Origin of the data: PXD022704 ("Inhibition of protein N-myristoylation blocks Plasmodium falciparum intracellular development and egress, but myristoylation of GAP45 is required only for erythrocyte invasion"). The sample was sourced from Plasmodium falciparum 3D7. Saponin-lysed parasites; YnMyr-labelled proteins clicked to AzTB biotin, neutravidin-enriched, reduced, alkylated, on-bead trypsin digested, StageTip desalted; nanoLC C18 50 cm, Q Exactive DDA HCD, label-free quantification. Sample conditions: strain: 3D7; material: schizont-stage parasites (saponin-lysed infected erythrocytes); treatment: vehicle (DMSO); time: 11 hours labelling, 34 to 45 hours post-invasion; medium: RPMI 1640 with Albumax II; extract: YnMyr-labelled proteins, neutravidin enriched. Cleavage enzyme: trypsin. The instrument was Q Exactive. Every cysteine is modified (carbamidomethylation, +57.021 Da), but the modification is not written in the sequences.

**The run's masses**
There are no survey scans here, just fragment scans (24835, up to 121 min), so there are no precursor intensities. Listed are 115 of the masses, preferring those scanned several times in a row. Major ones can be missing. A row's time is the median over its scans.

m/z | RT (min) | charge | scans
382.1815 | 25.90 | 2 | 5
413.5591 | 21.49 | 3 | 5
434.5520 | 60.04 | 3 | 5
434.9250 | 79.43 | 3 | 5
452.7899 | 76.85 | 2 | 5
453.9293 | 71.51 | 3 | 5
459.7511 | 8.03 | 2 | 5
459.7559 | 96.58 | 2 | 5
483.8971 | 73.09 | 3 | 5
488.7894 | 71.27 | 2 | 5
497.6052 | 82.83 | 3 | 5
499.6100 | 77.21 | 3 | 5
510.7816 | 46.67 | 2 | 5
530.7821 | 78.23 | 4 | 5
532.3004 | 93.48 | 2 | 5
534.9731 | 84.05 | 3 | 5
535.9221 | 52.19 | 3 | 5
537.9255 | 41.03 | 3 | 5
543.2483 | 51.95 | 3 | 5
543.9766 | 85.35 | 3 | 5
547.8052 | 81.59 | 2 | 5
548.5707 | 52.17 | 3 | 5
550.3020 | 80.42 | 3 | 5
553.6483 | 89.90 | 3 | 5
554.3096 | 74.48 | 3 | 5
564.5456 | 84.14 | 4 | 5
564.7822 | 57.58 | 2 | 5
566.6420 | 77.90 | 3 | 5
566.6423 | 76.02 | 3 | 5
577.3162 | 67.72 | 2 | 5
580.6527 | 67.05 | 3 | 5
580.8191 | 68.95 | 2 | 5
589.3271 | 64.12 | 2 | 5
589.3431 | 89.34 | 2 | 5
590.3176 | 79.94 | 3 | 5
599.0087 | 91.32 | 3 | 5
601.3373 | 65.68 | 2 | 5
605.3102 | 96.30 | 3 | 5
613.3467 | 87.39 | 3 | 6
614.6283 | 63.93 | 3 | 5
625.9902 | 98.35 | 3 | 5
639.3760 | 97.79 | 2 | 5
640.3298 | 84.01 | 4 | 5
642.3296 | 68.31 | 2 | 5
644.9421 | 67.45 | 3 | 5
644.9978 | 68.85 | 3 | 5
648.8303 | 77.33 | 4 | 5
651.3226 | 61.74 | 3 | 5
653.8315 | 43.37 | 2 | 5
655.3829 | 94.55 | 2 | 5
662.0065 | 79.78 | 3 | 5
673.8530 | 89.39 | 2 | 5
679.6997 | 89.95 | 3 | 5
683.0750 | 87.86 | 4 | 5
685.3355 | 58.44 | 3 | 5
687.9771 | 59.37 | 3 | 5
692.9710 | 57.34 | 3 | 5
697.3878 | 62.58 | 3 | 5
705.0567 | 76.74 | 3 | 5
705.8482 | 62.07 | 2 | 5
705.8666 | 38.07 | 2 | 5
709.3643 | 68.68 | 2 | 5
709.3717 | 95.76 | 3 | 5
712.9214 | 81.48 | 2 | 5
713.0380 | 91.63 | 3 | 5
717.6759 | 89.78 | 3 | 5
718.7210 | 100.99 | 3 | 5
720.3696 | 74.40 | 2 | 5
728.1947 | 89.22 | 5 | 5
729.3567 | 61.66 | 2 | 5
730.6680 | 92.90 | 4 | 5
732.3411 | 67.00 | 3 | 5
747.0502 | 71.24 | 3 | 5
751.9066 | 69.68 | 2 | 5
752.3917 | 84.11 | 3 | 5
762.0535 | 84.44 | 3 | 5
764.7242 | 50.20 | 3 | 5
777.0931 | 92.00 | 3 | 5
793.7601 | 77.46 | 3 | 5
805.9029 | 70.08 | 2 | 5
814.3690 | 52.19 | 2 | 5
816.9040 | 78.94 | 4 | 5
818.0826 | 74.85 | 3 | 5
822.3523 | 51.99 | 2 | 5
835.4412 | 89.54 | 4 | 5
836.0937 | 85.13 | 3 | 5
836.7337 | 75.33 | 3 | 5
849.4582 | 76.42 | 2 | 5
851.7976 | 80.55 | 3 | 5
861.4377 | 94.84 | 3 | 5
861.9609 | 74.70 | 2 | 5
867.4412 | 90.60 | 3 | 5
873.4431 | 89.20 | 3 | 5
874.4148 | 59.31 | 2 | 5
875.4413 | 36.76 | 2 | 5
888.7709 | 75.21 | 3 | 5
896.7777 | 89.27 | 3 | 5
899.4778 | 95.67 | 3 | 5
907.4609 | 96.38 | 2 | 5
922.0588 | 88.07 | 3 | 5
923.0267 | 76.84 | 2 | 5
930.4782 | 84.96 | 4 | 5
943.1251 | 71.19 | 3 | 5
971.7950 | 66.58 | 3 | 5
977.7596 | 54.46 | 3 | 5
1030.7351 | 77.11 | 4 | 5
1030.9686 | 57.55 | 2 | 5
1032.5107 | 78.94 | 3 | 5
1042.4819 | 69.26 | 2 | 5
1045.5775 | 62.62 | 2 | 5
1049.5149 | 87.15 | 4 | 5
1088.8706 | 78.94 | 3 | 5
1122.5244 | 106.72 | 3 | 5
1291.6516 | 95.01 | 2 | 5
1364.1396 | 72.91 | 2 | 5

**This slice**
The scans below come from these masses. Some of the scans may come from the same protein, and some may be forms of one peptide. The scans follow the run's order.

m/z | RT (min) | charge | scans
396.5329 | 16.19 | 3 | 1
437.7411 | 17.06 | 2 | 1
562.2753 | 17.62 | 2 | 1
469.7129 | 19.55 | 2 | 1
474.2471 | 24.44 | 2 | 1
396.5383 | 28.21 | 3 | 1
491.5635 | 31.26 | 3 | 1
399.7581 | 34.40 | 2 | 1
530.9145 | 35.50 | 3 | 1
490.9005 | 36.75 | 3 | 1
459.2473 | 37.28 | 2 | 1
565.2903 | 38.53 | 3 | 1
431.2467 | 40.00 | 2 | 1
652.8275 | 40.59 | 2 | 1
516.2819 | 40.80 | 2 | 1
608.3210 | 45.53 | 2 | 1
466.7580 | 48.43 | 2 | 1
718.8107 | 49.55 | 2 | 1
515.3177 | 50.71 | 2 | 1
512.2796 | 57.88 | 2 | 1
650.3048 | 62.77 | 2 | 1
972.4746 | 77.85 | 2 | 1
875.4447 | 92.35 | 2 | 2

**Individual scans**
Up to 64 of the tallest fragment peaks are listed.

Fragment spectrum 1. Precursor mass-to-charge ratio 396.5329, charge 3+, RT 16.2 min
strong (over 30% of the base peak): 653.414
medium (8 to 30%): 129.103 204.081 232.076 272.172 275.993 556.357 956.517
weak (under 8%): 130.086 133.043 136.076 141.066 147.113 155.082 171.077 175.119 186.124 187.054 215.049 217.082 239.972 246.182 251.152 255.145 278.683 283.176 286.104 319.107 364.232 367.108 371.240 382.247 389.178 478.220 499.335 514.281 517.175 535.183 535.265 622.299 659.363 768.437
Labelled peaks: y6 at 653.414, y5 at 556.357, a2 at 204.081, y9 at 956.517, b2 at 232.076, y2 at 272.172, y3 at 371.240, y4 at 499.335, y1 at 175.119, b3 at 319.107, a1 at 133.043, b5-18 at 517.175, y7 at 768.437, y5^2 at 278.683, PGK internal at 283.176, PG internal at 155.082, b5 at 535.183, y10^2 at 514.281, y2-17 at 255.145, y3^2 at 186.124, PGKV internal at 382.247, TD internal at 217.082
Leading candidate: CASTDPGKVPR 99%
From: Palmitoyltransferase (PF3D7_0609800, C6KSU5)

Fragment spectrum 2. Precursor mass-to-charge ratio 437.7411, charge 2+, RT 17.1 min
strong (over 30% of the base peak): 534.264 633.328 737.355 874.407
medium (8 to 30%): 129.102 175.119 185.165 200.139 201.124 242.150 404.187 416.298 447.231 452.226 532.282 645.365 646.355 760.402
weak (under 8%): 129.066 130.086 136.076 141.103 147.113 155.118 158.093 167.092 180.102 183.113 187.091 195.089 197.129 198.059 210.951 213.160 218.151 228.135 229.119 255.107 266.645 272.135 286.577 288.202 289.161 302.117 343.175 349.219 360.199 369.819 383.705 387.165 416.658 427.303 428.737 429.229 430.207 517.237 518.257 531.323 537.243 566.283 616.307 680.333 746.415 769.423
Labelled peaks: y5 at 534.264, y6 at 633.328, b3 at 242.150, y4 at 447.231, y1 at 175.119, IV-28 internal at 185.165, y7 at 746.415, y5-17 at 517.237, y1-17 at 158.093, y6-17 at 616.307, y4-17 at 430.207, IV internal at 213.160, precursor-17^2 at 429.229, precursor-18^2 at 428.737, y2-17 at 272.135, y3-17 at 343.175, y3 at 360.199, b2 at 129.066, y2 at 289.161
Leading candidate: GAIVSSANR 99%
From: Phospholipid-transporting ATPase (PF3D7_1219600, Q8I5L4)
Likely also present: HGLDNYR [z=2] - b2 at 195.089, y3 at 452.226, b5 at 537.243, y5 at 680.333, y6 at 737.355

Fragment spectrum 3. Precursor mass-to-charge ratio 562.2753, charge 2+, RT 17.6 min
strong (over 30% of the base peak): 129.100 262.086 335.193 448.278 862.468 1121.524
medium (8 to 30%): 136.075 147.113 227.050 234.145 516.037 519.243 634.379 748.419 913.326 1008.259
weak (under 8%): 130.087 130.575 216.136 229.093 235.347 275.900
Labelled peaks: y8 at 862.468, y3 at 335.193, b2 at 262.086, y4 at 448.278, y1 at 147.113, y6 at 634.379, y2 at 234.145, y7 at 748.419, y1-17 at 130.087, NN internal at 229.093, y2-18 at 216.136
Leading candidate: TCNNSVITSK 99%
From: Phospholipid-transporting ATPase (PF3D7_1219600, Q8I5L4)

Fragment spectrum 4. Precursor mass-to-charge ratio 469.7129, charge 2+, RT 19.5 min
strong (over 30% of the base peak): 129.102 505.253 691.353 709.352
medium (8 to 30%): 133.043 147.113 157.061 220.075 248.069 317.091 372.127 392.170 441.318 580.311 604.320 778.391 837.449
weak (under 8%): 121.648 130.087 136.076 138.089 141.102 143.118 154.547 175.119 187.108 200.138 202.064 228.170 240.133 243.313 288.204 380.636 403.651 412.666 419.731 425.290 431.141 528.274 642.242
Labelled peaks: y6 at 691.353, y4 at 505.253, y3 at 392.170, y7 at 778.391, a1 at 133.043, a2 at 220.075, y5 at 604.320, b2 at 248.069, b3-18 at 317.091, y1 at 175.119, SV internal at 187.108
Leading candidate: CSSVICGR 99%
From: Phospholipid-transporting ATPase (PF3D7_1219600, Q8I5L4)

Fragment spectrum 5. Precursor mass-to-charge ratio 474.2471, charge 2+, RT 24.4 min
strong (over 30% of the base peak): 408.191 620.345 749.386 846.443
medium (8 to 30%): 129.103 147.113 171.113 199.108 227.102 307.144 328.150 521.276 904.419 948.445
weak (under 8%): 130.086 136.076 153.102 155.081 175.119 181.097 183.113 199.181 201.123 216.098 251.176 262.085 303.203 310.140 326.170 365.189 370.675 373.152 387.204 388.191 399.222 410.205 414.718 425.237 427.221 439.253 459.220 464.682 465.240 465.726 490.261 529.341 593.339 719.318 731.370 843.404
Labelled peaks: y7 at 846.443, y5 at 620.345, y6 at 749.386, y3 at 408.191, y4 at 521.276, b2 at 199.108, PE internal at 227.102, a2 at 171.113, y2 at 307.144, y1-18 at 129.103, y1 at 147.113, b3 at 328.150, PEV internal at 326.170, TC internal at 262.085, y7-18^2 at 414.718, y1-17 at 130.086, b3-18 at 310.140, y6-18 at 731.370, b4 at 427.221, precursor-18^2 at 465.240, b2-18 at 181.097, a4 at 399.222, PEVI internal at 439.253
Leading candidate: TPEVITCK 99%
From: Phospholipid-transporting ATPase (PF3D7_1219600, Q8I5L4)

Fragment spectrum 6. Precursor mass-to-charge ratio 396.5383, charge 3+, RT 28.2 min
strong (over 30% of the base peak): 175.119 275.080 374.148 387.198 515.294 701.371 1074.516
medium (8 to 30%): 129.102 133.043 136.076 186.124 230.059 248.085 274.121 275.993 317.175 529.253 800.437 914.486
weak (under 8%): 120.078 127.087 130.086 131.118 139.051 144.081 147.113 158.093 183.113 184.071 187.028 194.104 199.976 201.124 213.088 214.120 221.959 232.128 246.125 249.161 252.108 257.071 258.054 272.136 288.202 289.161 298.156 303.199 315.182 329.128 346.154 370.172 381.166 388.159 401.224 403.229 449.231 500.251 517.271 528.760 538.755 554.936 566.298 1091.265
Labelled peaks: y8 at 1074.516, y3 at 387.198, y5 at 701.371, CN internal at 275.080, y1 at 175.119, y4 at 515.294, CNV internal at 374.148, y7 at 914.486, y6 at 800.437, NV-28 internal at 186.124, y8-17^2 at 529.253, immonium C(cam) at 133.043, b2 at 274.121, y8-18^2 at 528.760, b3 at 388.159, y3-17 at 370.172, WK internal at 315.182, y3^2 at 194.104, y7-17^2 at 449.231, NV internal at 214.120, y1-17 at 158.093, y2-18 at 272.136, a2 at 246.125, PD internal at 213.088
Leading candidate: ICNVWKPDR 99%
From: Palmitoyltransferase (PF3D7_0609800, C6KSU5)

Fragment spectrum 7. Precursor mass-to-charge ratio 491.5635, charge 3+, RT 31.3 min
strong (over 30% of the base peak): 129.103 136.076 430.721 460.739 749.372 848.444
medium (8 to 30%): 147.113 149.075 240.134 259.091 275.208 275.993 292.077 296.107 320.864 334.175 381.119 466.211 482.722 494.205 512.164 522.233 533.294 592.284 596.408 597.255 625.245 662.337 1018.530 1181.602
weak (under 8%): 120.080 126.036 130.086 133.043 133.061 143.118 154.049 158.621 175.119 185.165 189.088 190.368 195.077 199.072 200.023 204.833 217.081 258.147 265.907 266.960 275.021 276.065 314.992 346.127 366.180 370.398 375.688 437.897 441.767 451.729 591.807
Labelled peaks: y6 at 749.372, y1-18 at 129.103, y7 at 848.444, immonium Y at 136.076, y2 at 275.208, y10 at 1181.602, y1 at 147.113, b4 at 512.164, y5 at 662.337, y4 at 533.294, y9 at 1018.530, a5 at 597.255, b2 at 292.077, YGI internal at 334.175, EE internal at 259.091, CYGI internal at 494.205, b5 at 625.245, y6-18^2 at 366.180, SEE internal at 346.127, y1-17 at 130.086, y4-18^2 at 258.147, SE internal at 217.081, SE-28 internal at 189.088, SE-18 internal at 199.072, immonium C(cam) at 133.043
Leading candidate: MCYGIVSEEEKK 99%
From: Phospholipid-transporting ATPase (PF3D7_1219600, Q8I5L4)

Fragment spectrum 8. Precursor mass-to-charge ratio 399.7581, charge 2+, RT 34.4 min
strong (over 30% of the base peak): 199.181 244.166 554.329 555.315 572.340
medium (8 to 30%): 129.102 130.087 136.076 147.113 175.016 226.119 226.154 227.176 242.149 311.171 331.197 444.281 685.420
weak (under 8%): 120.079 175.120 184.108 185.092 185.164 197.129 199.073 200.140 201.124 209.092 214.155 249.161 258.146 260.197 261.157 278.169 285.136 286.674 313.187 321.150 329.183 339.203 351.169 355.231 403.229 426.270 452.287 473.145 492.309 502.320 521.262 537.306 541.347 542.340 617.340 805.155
Labelled peaks: a2 at 199.181, y5 at 572.340, y5-17 at 555.315, y2 at 244.166, y5-18 at 554.329, y6 at 685.420, y3 at 331.197, y1-18 at 129.102, y4 at 444.281, y1 at 147.113, b2 at 227.176, IQ internal at 242.149, y2-18 at 226.154, y1-17 at 130.087, QLS-18 internal at 311.171, QLS internal at 329.183, y4-18 at 426.270, b3 at 355.231, y3-18 at 313.187, SP internal at 185.092, LS internal at 201.124, y5^2 at 286.674, IQ-28 internal at 214.155
Leading candidate: LIQLSPK 95%
From: Phosphatidate cytidylyltransferase (PF3D7_1409900, Q8ILZ6)

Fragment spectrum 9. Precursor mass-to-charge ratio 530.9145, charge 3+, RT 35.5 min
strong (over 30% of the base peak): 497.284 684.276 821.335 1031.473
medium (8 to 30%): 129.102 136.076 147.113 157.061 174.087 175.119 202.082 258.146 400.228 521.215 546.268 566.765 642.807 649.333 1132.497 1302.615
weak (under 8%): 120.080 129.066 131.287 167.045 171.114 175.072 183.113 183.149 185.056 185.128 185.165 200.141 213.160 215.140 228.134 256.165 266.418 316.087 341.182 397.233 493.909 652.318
Labelled peaks: y8 at 1031.473, y6 at 821.335, y5 at 684.276, y4 at 521.215, y1 at 175.119, SS-18 internal at 157.061, y9^2 at 566.765, b2 at 202.082, y11 at 1302.615, a2 at 174.087, y11-18^2 at 642.807, immonium Y at 136.076, SGL internal at 258.146, GL internal at 171.114, b2-17 at 185.056, LT internal at 215.140, SS internal at 175.072
Leading candidate: NSSGLTPLHYACDR 99%
From: Acyl-CoA-binding protein, putative (PF3D7_1119000, Q8IIH7)

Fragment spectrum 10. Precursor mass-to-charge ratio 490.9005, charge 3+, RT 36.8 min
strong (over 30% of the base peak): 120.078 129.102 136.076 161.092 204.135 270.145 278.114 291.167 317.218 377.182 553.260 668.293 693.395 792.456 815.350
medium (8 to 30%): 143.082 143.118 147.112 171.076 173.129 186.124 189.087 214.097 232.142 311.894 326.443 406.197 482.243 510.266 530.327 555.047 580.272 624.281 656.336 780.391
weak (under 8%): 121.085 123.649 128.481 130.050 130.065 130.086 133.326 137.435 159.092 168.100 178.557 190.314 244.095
Labelled peaks: nothing assigned
Leading candidate: no reliable match

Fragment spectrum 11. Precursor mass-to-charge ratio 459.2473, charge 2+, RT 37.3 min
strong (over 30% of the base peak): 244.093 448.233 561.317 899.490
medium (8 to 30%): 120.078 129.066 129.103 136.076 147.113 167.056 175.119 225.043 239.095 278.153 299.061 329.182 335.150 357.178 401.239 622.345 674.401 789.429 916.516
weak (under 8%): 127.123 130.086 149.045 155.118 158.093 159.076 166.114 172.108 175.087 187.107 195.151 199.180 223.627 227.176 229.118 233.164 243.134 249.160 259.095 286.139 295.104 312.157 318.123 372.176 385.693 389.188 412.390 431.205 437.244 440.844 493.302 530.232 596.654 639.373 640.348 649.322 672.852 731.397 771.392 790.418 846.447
Labelled peaks: y4 at 561.317, y3 at 448.233, b3 at 244.093, y5 at 674.401, a4 at 329.182, y2 at 335.150, y1 at 175.119, b4 at 357.178, b2 at 129.066, y6 at 789.429, y7 at 846.447, y2-17 at 318.123, DI internal at 229.118, II-28 internal at 199.180, GDI internal at 286.139, y3-17 at 431.205, II internal at 227.176, y1-17 at 158.093
Leading candidate: AGDIILCR 99%
From: Phospholipid-transporting ATPase (PF3D7_1219600, Q8I5L4)

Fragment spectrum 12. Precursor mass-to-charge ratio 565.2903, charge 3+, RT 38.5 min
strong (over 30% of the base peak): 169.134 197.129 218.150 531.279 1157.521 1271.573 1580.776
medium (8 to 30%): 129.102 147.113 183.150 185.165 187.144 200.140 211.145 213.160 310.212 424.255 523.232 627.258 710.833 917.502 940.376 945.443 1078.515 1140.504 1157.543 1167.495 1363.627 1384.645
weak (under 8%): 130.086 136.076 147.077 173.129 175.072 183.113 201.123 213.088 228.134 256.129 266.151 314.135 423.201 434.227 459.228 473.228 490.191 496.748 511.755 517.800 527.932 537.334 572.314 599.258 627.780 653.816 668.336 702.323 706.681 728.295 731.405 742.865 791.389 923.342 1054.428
Labelled peaks: y10 at 1157.521, y2 at 218.150, y5 at 531.279, PV internal at 197.129, PV-28 internal at 169.134, y11 at 1271.573, y14 at 1580.776, b3 at 310.212, y12 at 1384.645, y1-18 at 129.102, VI-28 internal at 185.165, PVIN internal at 424.255, b2 at 211.145, y1 at 147.113, y2-18 at 200.140, y10-17 at 1140.504, a2 at 183.150, VI internal at 213.160, y8 at 945.443, PTD internal at 314.135, IN internal at 228.134, y2-17 at 201.123, y11-17^2 at 627.780, NPDY internal at 490.191, y1-17 at 130.086, b7-18 at 731.405, immonium Y at 136.076, b5 at 537.334, y8^2 at 473.228, y4 at 434.227, PD internal at 213.088, y6 at 668.336
Leading candidate: IPVINPDYNHPTDAK 99%
From: Phospholipid-transporting ATPase (PF3D7_1219600, Q8I5L4)

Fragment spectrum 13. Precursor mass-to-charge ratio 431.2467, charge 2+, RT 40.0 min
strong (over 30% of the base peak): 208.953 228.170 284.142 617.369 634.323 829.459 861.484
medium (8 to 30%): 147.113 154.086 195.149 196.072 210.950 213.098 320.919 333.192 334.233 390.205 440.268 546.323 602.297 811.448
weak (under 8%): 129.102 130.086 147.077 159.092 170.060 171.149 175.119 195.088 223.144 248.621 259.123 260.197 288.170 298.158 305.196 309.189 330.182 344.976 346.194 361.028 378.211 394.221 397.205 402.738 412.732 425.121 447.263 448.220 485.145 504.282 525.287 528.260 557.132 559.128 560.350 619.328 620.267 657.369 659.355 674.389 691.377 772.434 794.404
Labelled peaks: nothing assigned
Leading candidate: unassigned

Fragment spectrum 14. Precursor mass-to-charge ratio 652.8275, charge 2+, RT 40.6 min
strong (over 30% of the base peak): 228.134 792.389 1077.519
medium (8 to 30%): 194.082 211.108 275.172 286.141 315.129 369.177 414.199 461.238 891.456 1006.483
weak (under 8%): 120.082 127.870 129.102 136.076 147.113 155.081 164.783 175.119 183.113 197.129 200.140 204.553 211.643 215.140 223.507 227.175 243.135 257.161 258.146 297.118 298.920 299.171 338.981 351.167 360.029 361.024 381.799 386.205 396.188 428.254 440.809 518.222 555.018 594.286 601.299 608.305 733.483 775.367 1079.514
Labelled peaks: y7 at 792.389, y10 at 1077.519, b2 at 228.134, y8 at 891.456, b2-17 at 211.108, b4 at 414.199, y4 at 461.238, y9 at 1006.483, ADV internal at 286.141, y2 at 275.172, QAD internal at 315.129, y7-17 at 775.367, y11-18^2 at 594.286, y5 at 608.305, y2-18 at 257.161, y2-17 at 258.146, VP internal at 197.129, b4-18 at 396.188, y1-18 at 129.102, PSFGE internal at 518.222, b3 at 299.171, a2 at 200.140, y3-18 at 386.205, immonium F at 120.082, y1 at 147.113
Leading candidate: VQADVPSFGEQK 99%
From: Phospholipid-transporting ATPase (PF3D7_1219600, Q8I5L4)

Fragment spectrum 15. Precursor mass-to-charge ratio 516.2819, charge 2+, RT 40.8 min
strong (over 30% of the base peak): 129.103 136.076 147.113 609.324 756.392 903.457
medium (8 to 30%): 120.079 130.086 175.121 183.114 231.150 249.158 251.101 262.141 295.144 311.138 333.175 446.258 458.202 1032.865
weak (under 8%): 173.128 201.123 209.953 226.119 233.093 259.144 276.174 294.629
Labelled peaks: y1-18 at 129.103, y7 at 903.457, y6 at 756.392, immonium Y at 136.076, y1 at 147.113, y5 at 609.324, immonium F at 120.079, FF internal at 295.144, y3 at 333.175, y1-17 at 130.086, y4 at 446.258, y2 at 262.141, FY internal at 311.138, b2-17 at 259.144, b2 at 276.174
Leading candidate: KFFYLADK 99%
From: Phospholipid-transporting ATPase (PF3D7_1219600, Q8I5L4)

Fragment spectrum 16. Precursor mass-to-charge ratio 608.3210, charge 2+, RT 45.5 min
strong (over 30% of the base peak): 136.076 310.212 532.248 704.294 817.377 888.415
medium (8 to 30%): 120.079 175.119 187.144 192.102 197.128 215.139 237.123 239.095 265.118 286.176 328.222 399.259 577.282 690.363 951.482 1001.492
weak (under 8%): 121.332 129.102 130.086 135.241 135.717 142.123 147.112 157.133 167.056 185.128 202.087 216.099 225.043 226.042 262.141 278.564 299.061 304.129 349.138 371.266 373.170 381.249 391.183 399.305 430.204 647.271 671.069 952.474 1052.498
Labelled peaks: y7 at 704.294, y8 at 817.377, y5 at 532.248, y9 at 888.415, b3-18 at 310.212, b2 at 215.139, b4 at 399.259, b2-18 at 197.128, TLA internal at 286.176, y10 at 1001.492, a2 at 187.144, y1 at 175.119, b3 at 328.222, b4-18 at 381.249, y6 at 647.271, a4 at 371.266, LA-28 internal at 157.133, LA internal at 185.128
Leading candidate: ITLAIGDGANDR 99%
From: Phospholipid-transporting ATPase (PF3D7_1219600, Q8I5L4)
Likely also present: YTGGFISVEDK [z=2] - y1 at 147.112, y2 at 262.141, b2 at 265.118, y3 at 391.183, y5 at 577.282, y6 at 690.363, y9 at 951.482

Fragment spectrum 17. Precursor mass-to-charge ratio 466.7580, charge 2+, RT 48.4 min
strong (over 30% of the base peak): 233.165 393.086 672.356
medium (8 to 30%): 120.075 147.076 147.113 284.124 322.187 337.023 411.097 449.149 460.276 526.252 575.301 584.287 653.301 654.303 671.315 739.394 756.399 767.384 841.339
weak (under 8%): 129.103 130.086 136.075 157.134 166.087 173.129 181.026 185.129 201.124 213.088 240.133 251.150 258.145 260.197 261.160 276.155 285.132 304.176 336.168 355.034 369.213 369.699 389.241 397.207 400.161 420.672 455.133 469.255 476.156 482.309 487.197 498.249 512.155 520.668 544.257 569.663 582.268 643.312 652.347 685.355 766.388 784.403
Labelled peaks: y6 at 672.356, a2 at 233.165, PDA internal at 284.124, y4 at 460.276, y5 at 575.301, y1 at 147.113, PDALE internal at 526.252, y1-18 at 129.103, PDAL internal at 397.207, b2 at 261.160, y1-17 at 130.086, y2 at 276.155, y2-18 at 258.145, y3 at 389.241
Leading candidate: LFPDALEK 95%
From: Acyl-CoA-binding protein, putative (PF3D7_1119000, Q8IIH7)

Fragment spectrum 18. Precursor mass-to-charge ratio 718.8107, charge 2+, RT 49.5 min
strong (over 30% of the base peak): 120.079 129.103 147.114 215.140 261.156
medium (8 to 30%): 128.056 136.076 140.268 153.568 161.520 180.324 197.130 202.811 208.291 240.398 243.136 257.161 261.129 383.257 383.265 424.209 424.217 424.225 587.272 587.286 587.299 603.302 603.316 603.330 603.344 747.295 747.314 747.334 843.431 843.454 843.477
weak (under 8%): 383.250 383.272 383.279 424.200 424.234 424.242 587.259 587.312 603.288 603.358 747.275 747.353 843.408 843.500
Labelled peaks: a2 at 215.140, y2 at 261.156, immonium F at 120.079, y1-18 at 129.103, y1 at 147.114, immonium Y at 136.076, b2 at 243.136, y3 at 424.217, y5 at 747.314, y4 at 587.286
Leading candidate: ELADNFCYYNK 99%
From: Deoxyribodipyrimidine photo-lyase (PF3D7_0513600, Q8I0W8)

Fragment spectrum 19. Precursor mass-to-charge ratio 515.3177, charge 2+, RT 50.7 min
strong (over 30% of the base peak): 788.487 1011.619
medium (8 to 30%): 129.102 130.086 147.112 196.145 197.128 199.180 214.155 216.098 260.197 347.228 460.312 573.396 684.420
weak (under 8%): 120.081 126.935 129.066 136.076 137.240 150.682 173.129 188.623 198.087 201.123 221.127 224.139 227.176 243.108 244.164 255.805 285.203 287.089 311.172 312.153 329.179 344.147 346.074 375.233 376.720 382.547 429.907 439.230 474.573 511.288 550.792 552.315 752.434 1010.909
Labelled peaks: y7 at 788.487, y5 at 573.396, y1 at 147.112, SQ internal at 216.098, y3 at 347.228, y1-18 at 129.102, y4 at 460.312, a2 at 214.155, IL-28 internal at 199.180, y2 at 260.197, y1-17 at 130.086, b5-18 at 552.315, b3 at 329.179, b7-18 at 752.434, b4-18 at 439.230, b3-18 at 311.172, IL internal at 227.176, b3-17 at 312.153, SQ-18 internal at 198.087, IS internal at 201.123, b2-18 at 224.139, IS-28 internal at 173.129
Leading candidate: QISQILSIK 99%
From: Phosphatidate cytidylyltransferase (PF3D7_1409900, Q8ILZ6)

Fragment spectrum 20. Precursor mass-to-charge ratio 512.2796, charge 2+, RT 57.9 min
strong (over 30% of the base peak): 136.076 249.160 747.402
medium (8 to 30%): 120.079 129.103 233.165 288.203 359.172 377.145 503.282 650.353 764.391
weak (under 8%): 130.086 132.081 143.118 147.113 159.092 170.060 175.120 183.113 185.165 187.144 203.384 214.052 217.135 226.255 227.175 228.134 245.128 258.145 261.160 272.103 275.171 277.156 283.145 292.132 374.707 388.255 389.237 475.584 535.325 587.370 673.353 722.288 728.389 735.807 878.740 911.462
Labelled peaks: y6 at 747.402, a2 at 249.160, immonium Y at 136.076, immonium F at 120.079, PFN internal at 359.172, y5 at 650.353, y1-18 at 129.103, y4 at 503.282, y1 at 147.113, PF-28 internal at 217.135, y1-17 at 130.086, PF internal at 245.128, NL internal at 228.134, y2-18 at 258.145, b2 at 277.156, y3 at 389.237
Leading candidate: YLPFNLEK 98%
From: Phospholipid-transporting ATPase (PF3D7_1219600, Q8I5L4)

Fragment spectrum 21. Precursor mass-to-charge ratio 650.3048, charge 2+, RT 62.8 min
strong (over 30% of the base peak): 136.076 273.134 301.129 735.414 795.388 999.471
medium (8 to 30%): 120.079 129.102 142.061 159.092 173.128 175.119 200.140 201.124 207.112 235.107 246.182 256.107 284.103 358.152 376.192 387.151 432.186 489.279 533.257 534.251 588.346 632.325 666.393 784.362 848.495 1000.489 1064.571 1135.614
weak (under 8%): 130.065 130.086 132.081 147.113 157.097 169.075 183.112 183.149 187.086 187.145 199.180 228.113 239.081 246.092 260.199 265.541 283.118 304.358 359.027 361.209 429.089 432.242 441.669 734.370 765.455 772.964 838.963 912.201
Labelled peaks: a2 at 273.134, y9 at 999.471, immonium Y at 136.076, y7 at 795.388, b2 at 301.129, immonium W at 159.092, y5 at 533.257, b3 at 358.152, y2 at 246.182, y1-18 at 129.102, y6 at 632.325, b2-17 at 284.103, VGDD internal at 387.151, immonium F at 120.079, y1 at 147.113, y3 at 361.209, y1-17 at 130.086, b2-18 at 283.118, VG internal at 157.097
Leading candidate: NWGFYVGDDVK 99%
From: Palmitoyltransferase (PF3D7_0609800, C6KSU5)

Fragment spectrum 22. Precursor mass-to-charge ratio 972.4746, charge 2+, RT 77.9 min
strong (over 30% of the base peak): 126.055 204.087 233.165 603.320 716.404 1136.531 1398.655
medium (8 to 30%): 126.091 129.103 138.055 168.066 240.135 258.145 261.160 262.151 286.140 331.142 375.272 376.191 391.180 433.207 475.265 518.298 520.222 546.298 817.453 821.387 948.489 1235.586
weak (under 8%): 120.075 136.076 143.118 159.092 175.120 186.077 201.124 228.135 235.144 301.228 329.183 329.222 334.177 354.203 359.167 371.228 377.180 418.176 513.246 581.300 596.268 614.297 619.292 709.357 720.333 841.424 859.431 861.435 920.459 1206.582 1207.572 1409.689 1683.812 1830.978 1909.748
Labelled peaks: y12 at 1398.655, y10 at 1136.531, a2 at 233.165, b3 at 376.191, a5 at 518.298, LDG internal at 286.140, b4 at 433.207, b5 at 546.298, y3 at 391.180, y4 at 520.222, y11 at 1235.586, b2 at 261.160, y7 at 821.387, immonium Y at 136.076, y8 at 920.459, GIY internal at 334.177, b15^2 at 841.424, y5 at 619.292, b11-18 at 1206.582, y15 at 1683.812, b6 at 709.357, y6 at 720.333
Leading candidate: FLDGIYVSEVTTVEKDE 99%
From: 60S ribosomal protein L6, putative (PF3D7_1323100, Q8IE85)

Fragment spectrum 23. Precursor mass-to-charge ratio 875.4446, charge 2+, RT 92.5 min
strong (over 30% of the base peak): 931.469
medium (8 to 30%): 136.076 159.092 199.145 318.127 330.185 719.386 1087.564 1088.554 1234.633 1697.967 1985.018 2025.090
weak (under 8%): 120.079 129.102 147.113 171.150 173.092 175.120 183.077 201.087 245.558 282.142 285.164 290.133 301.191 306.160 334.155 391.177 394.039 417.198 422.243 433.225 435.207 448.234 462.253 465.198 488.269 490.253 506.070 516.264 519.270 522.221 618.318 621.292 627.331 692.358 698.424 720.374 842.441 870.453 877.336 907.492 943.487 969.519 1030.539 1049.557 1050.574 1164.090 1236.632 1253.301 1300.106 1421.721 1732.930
Labelled peaks: y8 at 931.469, y10 at 1087.564, y6 at 719.386, b2 at 199.145, y11 at 1234.633, MW internal at 318.127, b3 at 330.185, immonium W at 159.092, WF internal at 334.155, MW-28 internal at 290.133, a2 at 171.150, WFG internal at 391.177, b4 at 516.264, WF-28 internal at 306.160, y3 at 448.234, y9 at 1030.539, MWF internal at 465.198, y1 at 175.120, a4 at 488.269, MWFG internal at 522.221, y4 at 519.270, immonium F at 120.079, VMW internal at 417.198
Leading candidate: VVMWFGVPDSLACIR 99%
From: 60S ribosomal protein L6, putative (PF3D7_1323100, Q8IE85)

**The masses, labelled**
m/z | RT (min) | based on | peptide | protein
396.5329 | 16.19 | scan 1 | CASTDPGKVPR | Palmitoyltransferase (C6KSU5)
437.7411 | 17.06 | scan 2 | GAIVSSANR | Phospholipid-transporting ATPase (Q8I5L4)
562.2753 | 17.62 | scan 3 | TCNNSVITSK | Phospholipid-transporting ATPase (Q8I5L4)
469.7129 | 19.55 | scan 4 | CSSVICGR | Phospholipid-transporting ATPase (Q8I5L4)
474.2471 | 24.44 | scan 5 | TPEVITCK | Phospholipid-transporting ATPase (Q8I5L4)
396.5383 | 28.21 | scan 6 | ICNVWKPDR | Palmitoyltransferase (C6KSU5)
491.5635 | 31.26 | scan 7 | MCYGIVSEEEKK | Phospholipid-transporting ATPase (Q8I5L4)
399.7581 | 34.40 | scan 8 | LIQLSPK | Phosphatidate cytidylyltransferase (Q8ILZ6)
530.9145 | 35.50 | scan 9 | NSSGLTPLHYACDR | Acyl-CoA-binding protein, putative (Q8IIH7)
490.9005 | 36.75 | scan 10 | unassigned | -
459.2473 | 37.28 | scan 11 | AGDIILCR | Phospholipid-transporting ATPase (Q8I5L4)
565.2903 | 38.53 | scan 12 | IPVINPDYNHPTDAK | Phospholipid-transporting ATPase (Q8I5L4)
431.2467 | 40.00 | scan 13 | unassigned | -
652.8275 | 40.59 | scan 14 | VQADVPSFGEQK | Phospholipid-transporting ATPase (Q8I5L4)
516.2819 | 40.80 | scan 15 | KFFYLADK | Phospholipid-transporting ATPase (Q8I5L4)
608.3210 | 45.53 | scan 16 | ITLAIGDGANDR | Phospholipid-transporting ATPase (Q8I5L4)
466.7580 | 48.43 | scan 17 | LFPDALEK | Acyl-CoA-binding protein, putative (Q8IIH7)
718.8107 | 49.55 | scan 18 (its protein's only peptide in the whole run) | ELADNFCYYNK | Deoxyribodipyrimidine photo-lyase (Q8I0W8) (rests on one peptide)
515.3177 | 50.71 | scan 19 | QISQILSIK | Phosphatidate cytidylyltransferase (Q8ILZ6)
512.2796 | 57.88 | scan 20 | YLPFNLEK | Phospholipid-transporting ATPase (Q8I5L4)
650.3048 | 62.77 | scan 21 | NWGFYVGDDVK | Palmitoyltransferase (C6KSU5)
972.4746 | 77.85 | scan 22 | FLDGIYVSEVTTVEKDE | 60S ribosomal protein L6, putative (Q8IE85)
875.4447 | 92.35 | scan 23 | VVMWFGVPDSLACIR | 60S ribosomal protein L6, putative (Q8IE85)

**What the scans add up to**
- Scans 1, 6 and 21: 3 peptides of Palmitoyltransferase (PF3D7_0609800, C6KSU5). These scans cover residues 74-95 and 102-110 of its 284 residues.
- Scans 2, 3, 4, 5, 7, 11, 12, 14, 15, 16 and 20: 11 peptides of Phospholipid-transporting ATPase (PF3D7_1219600, Q8I5L4). These scans cover residues 33-42, 119-130, 202-209, 466-473, 525-536, 824-838, 915-922, 1175-1190, 1197-1205 and 1210-1221 of its 1555 residues.
- Scans 8 and 19: 2 peptides of Phosphatidate cytidylyltransferase (PF3D7_1409900, Q8ILZ6). These scans cover residues 440-446 and 512-520 of its 667 residues.
- Scans 9 and 17: 2 peptides of Acyl-CoA-binding protein, putative (PF3D7_1119000, Q8IIH7). These scans cover residues 217-224 and 292-305 of its 371 residues.
- Scans 22 and 23: 2 peptides of 60S ribosomal protein L6, putative (PF3D7_1323100, Q8IE85). These scans cover residues 56-70 and 174-190 of its 190 residues.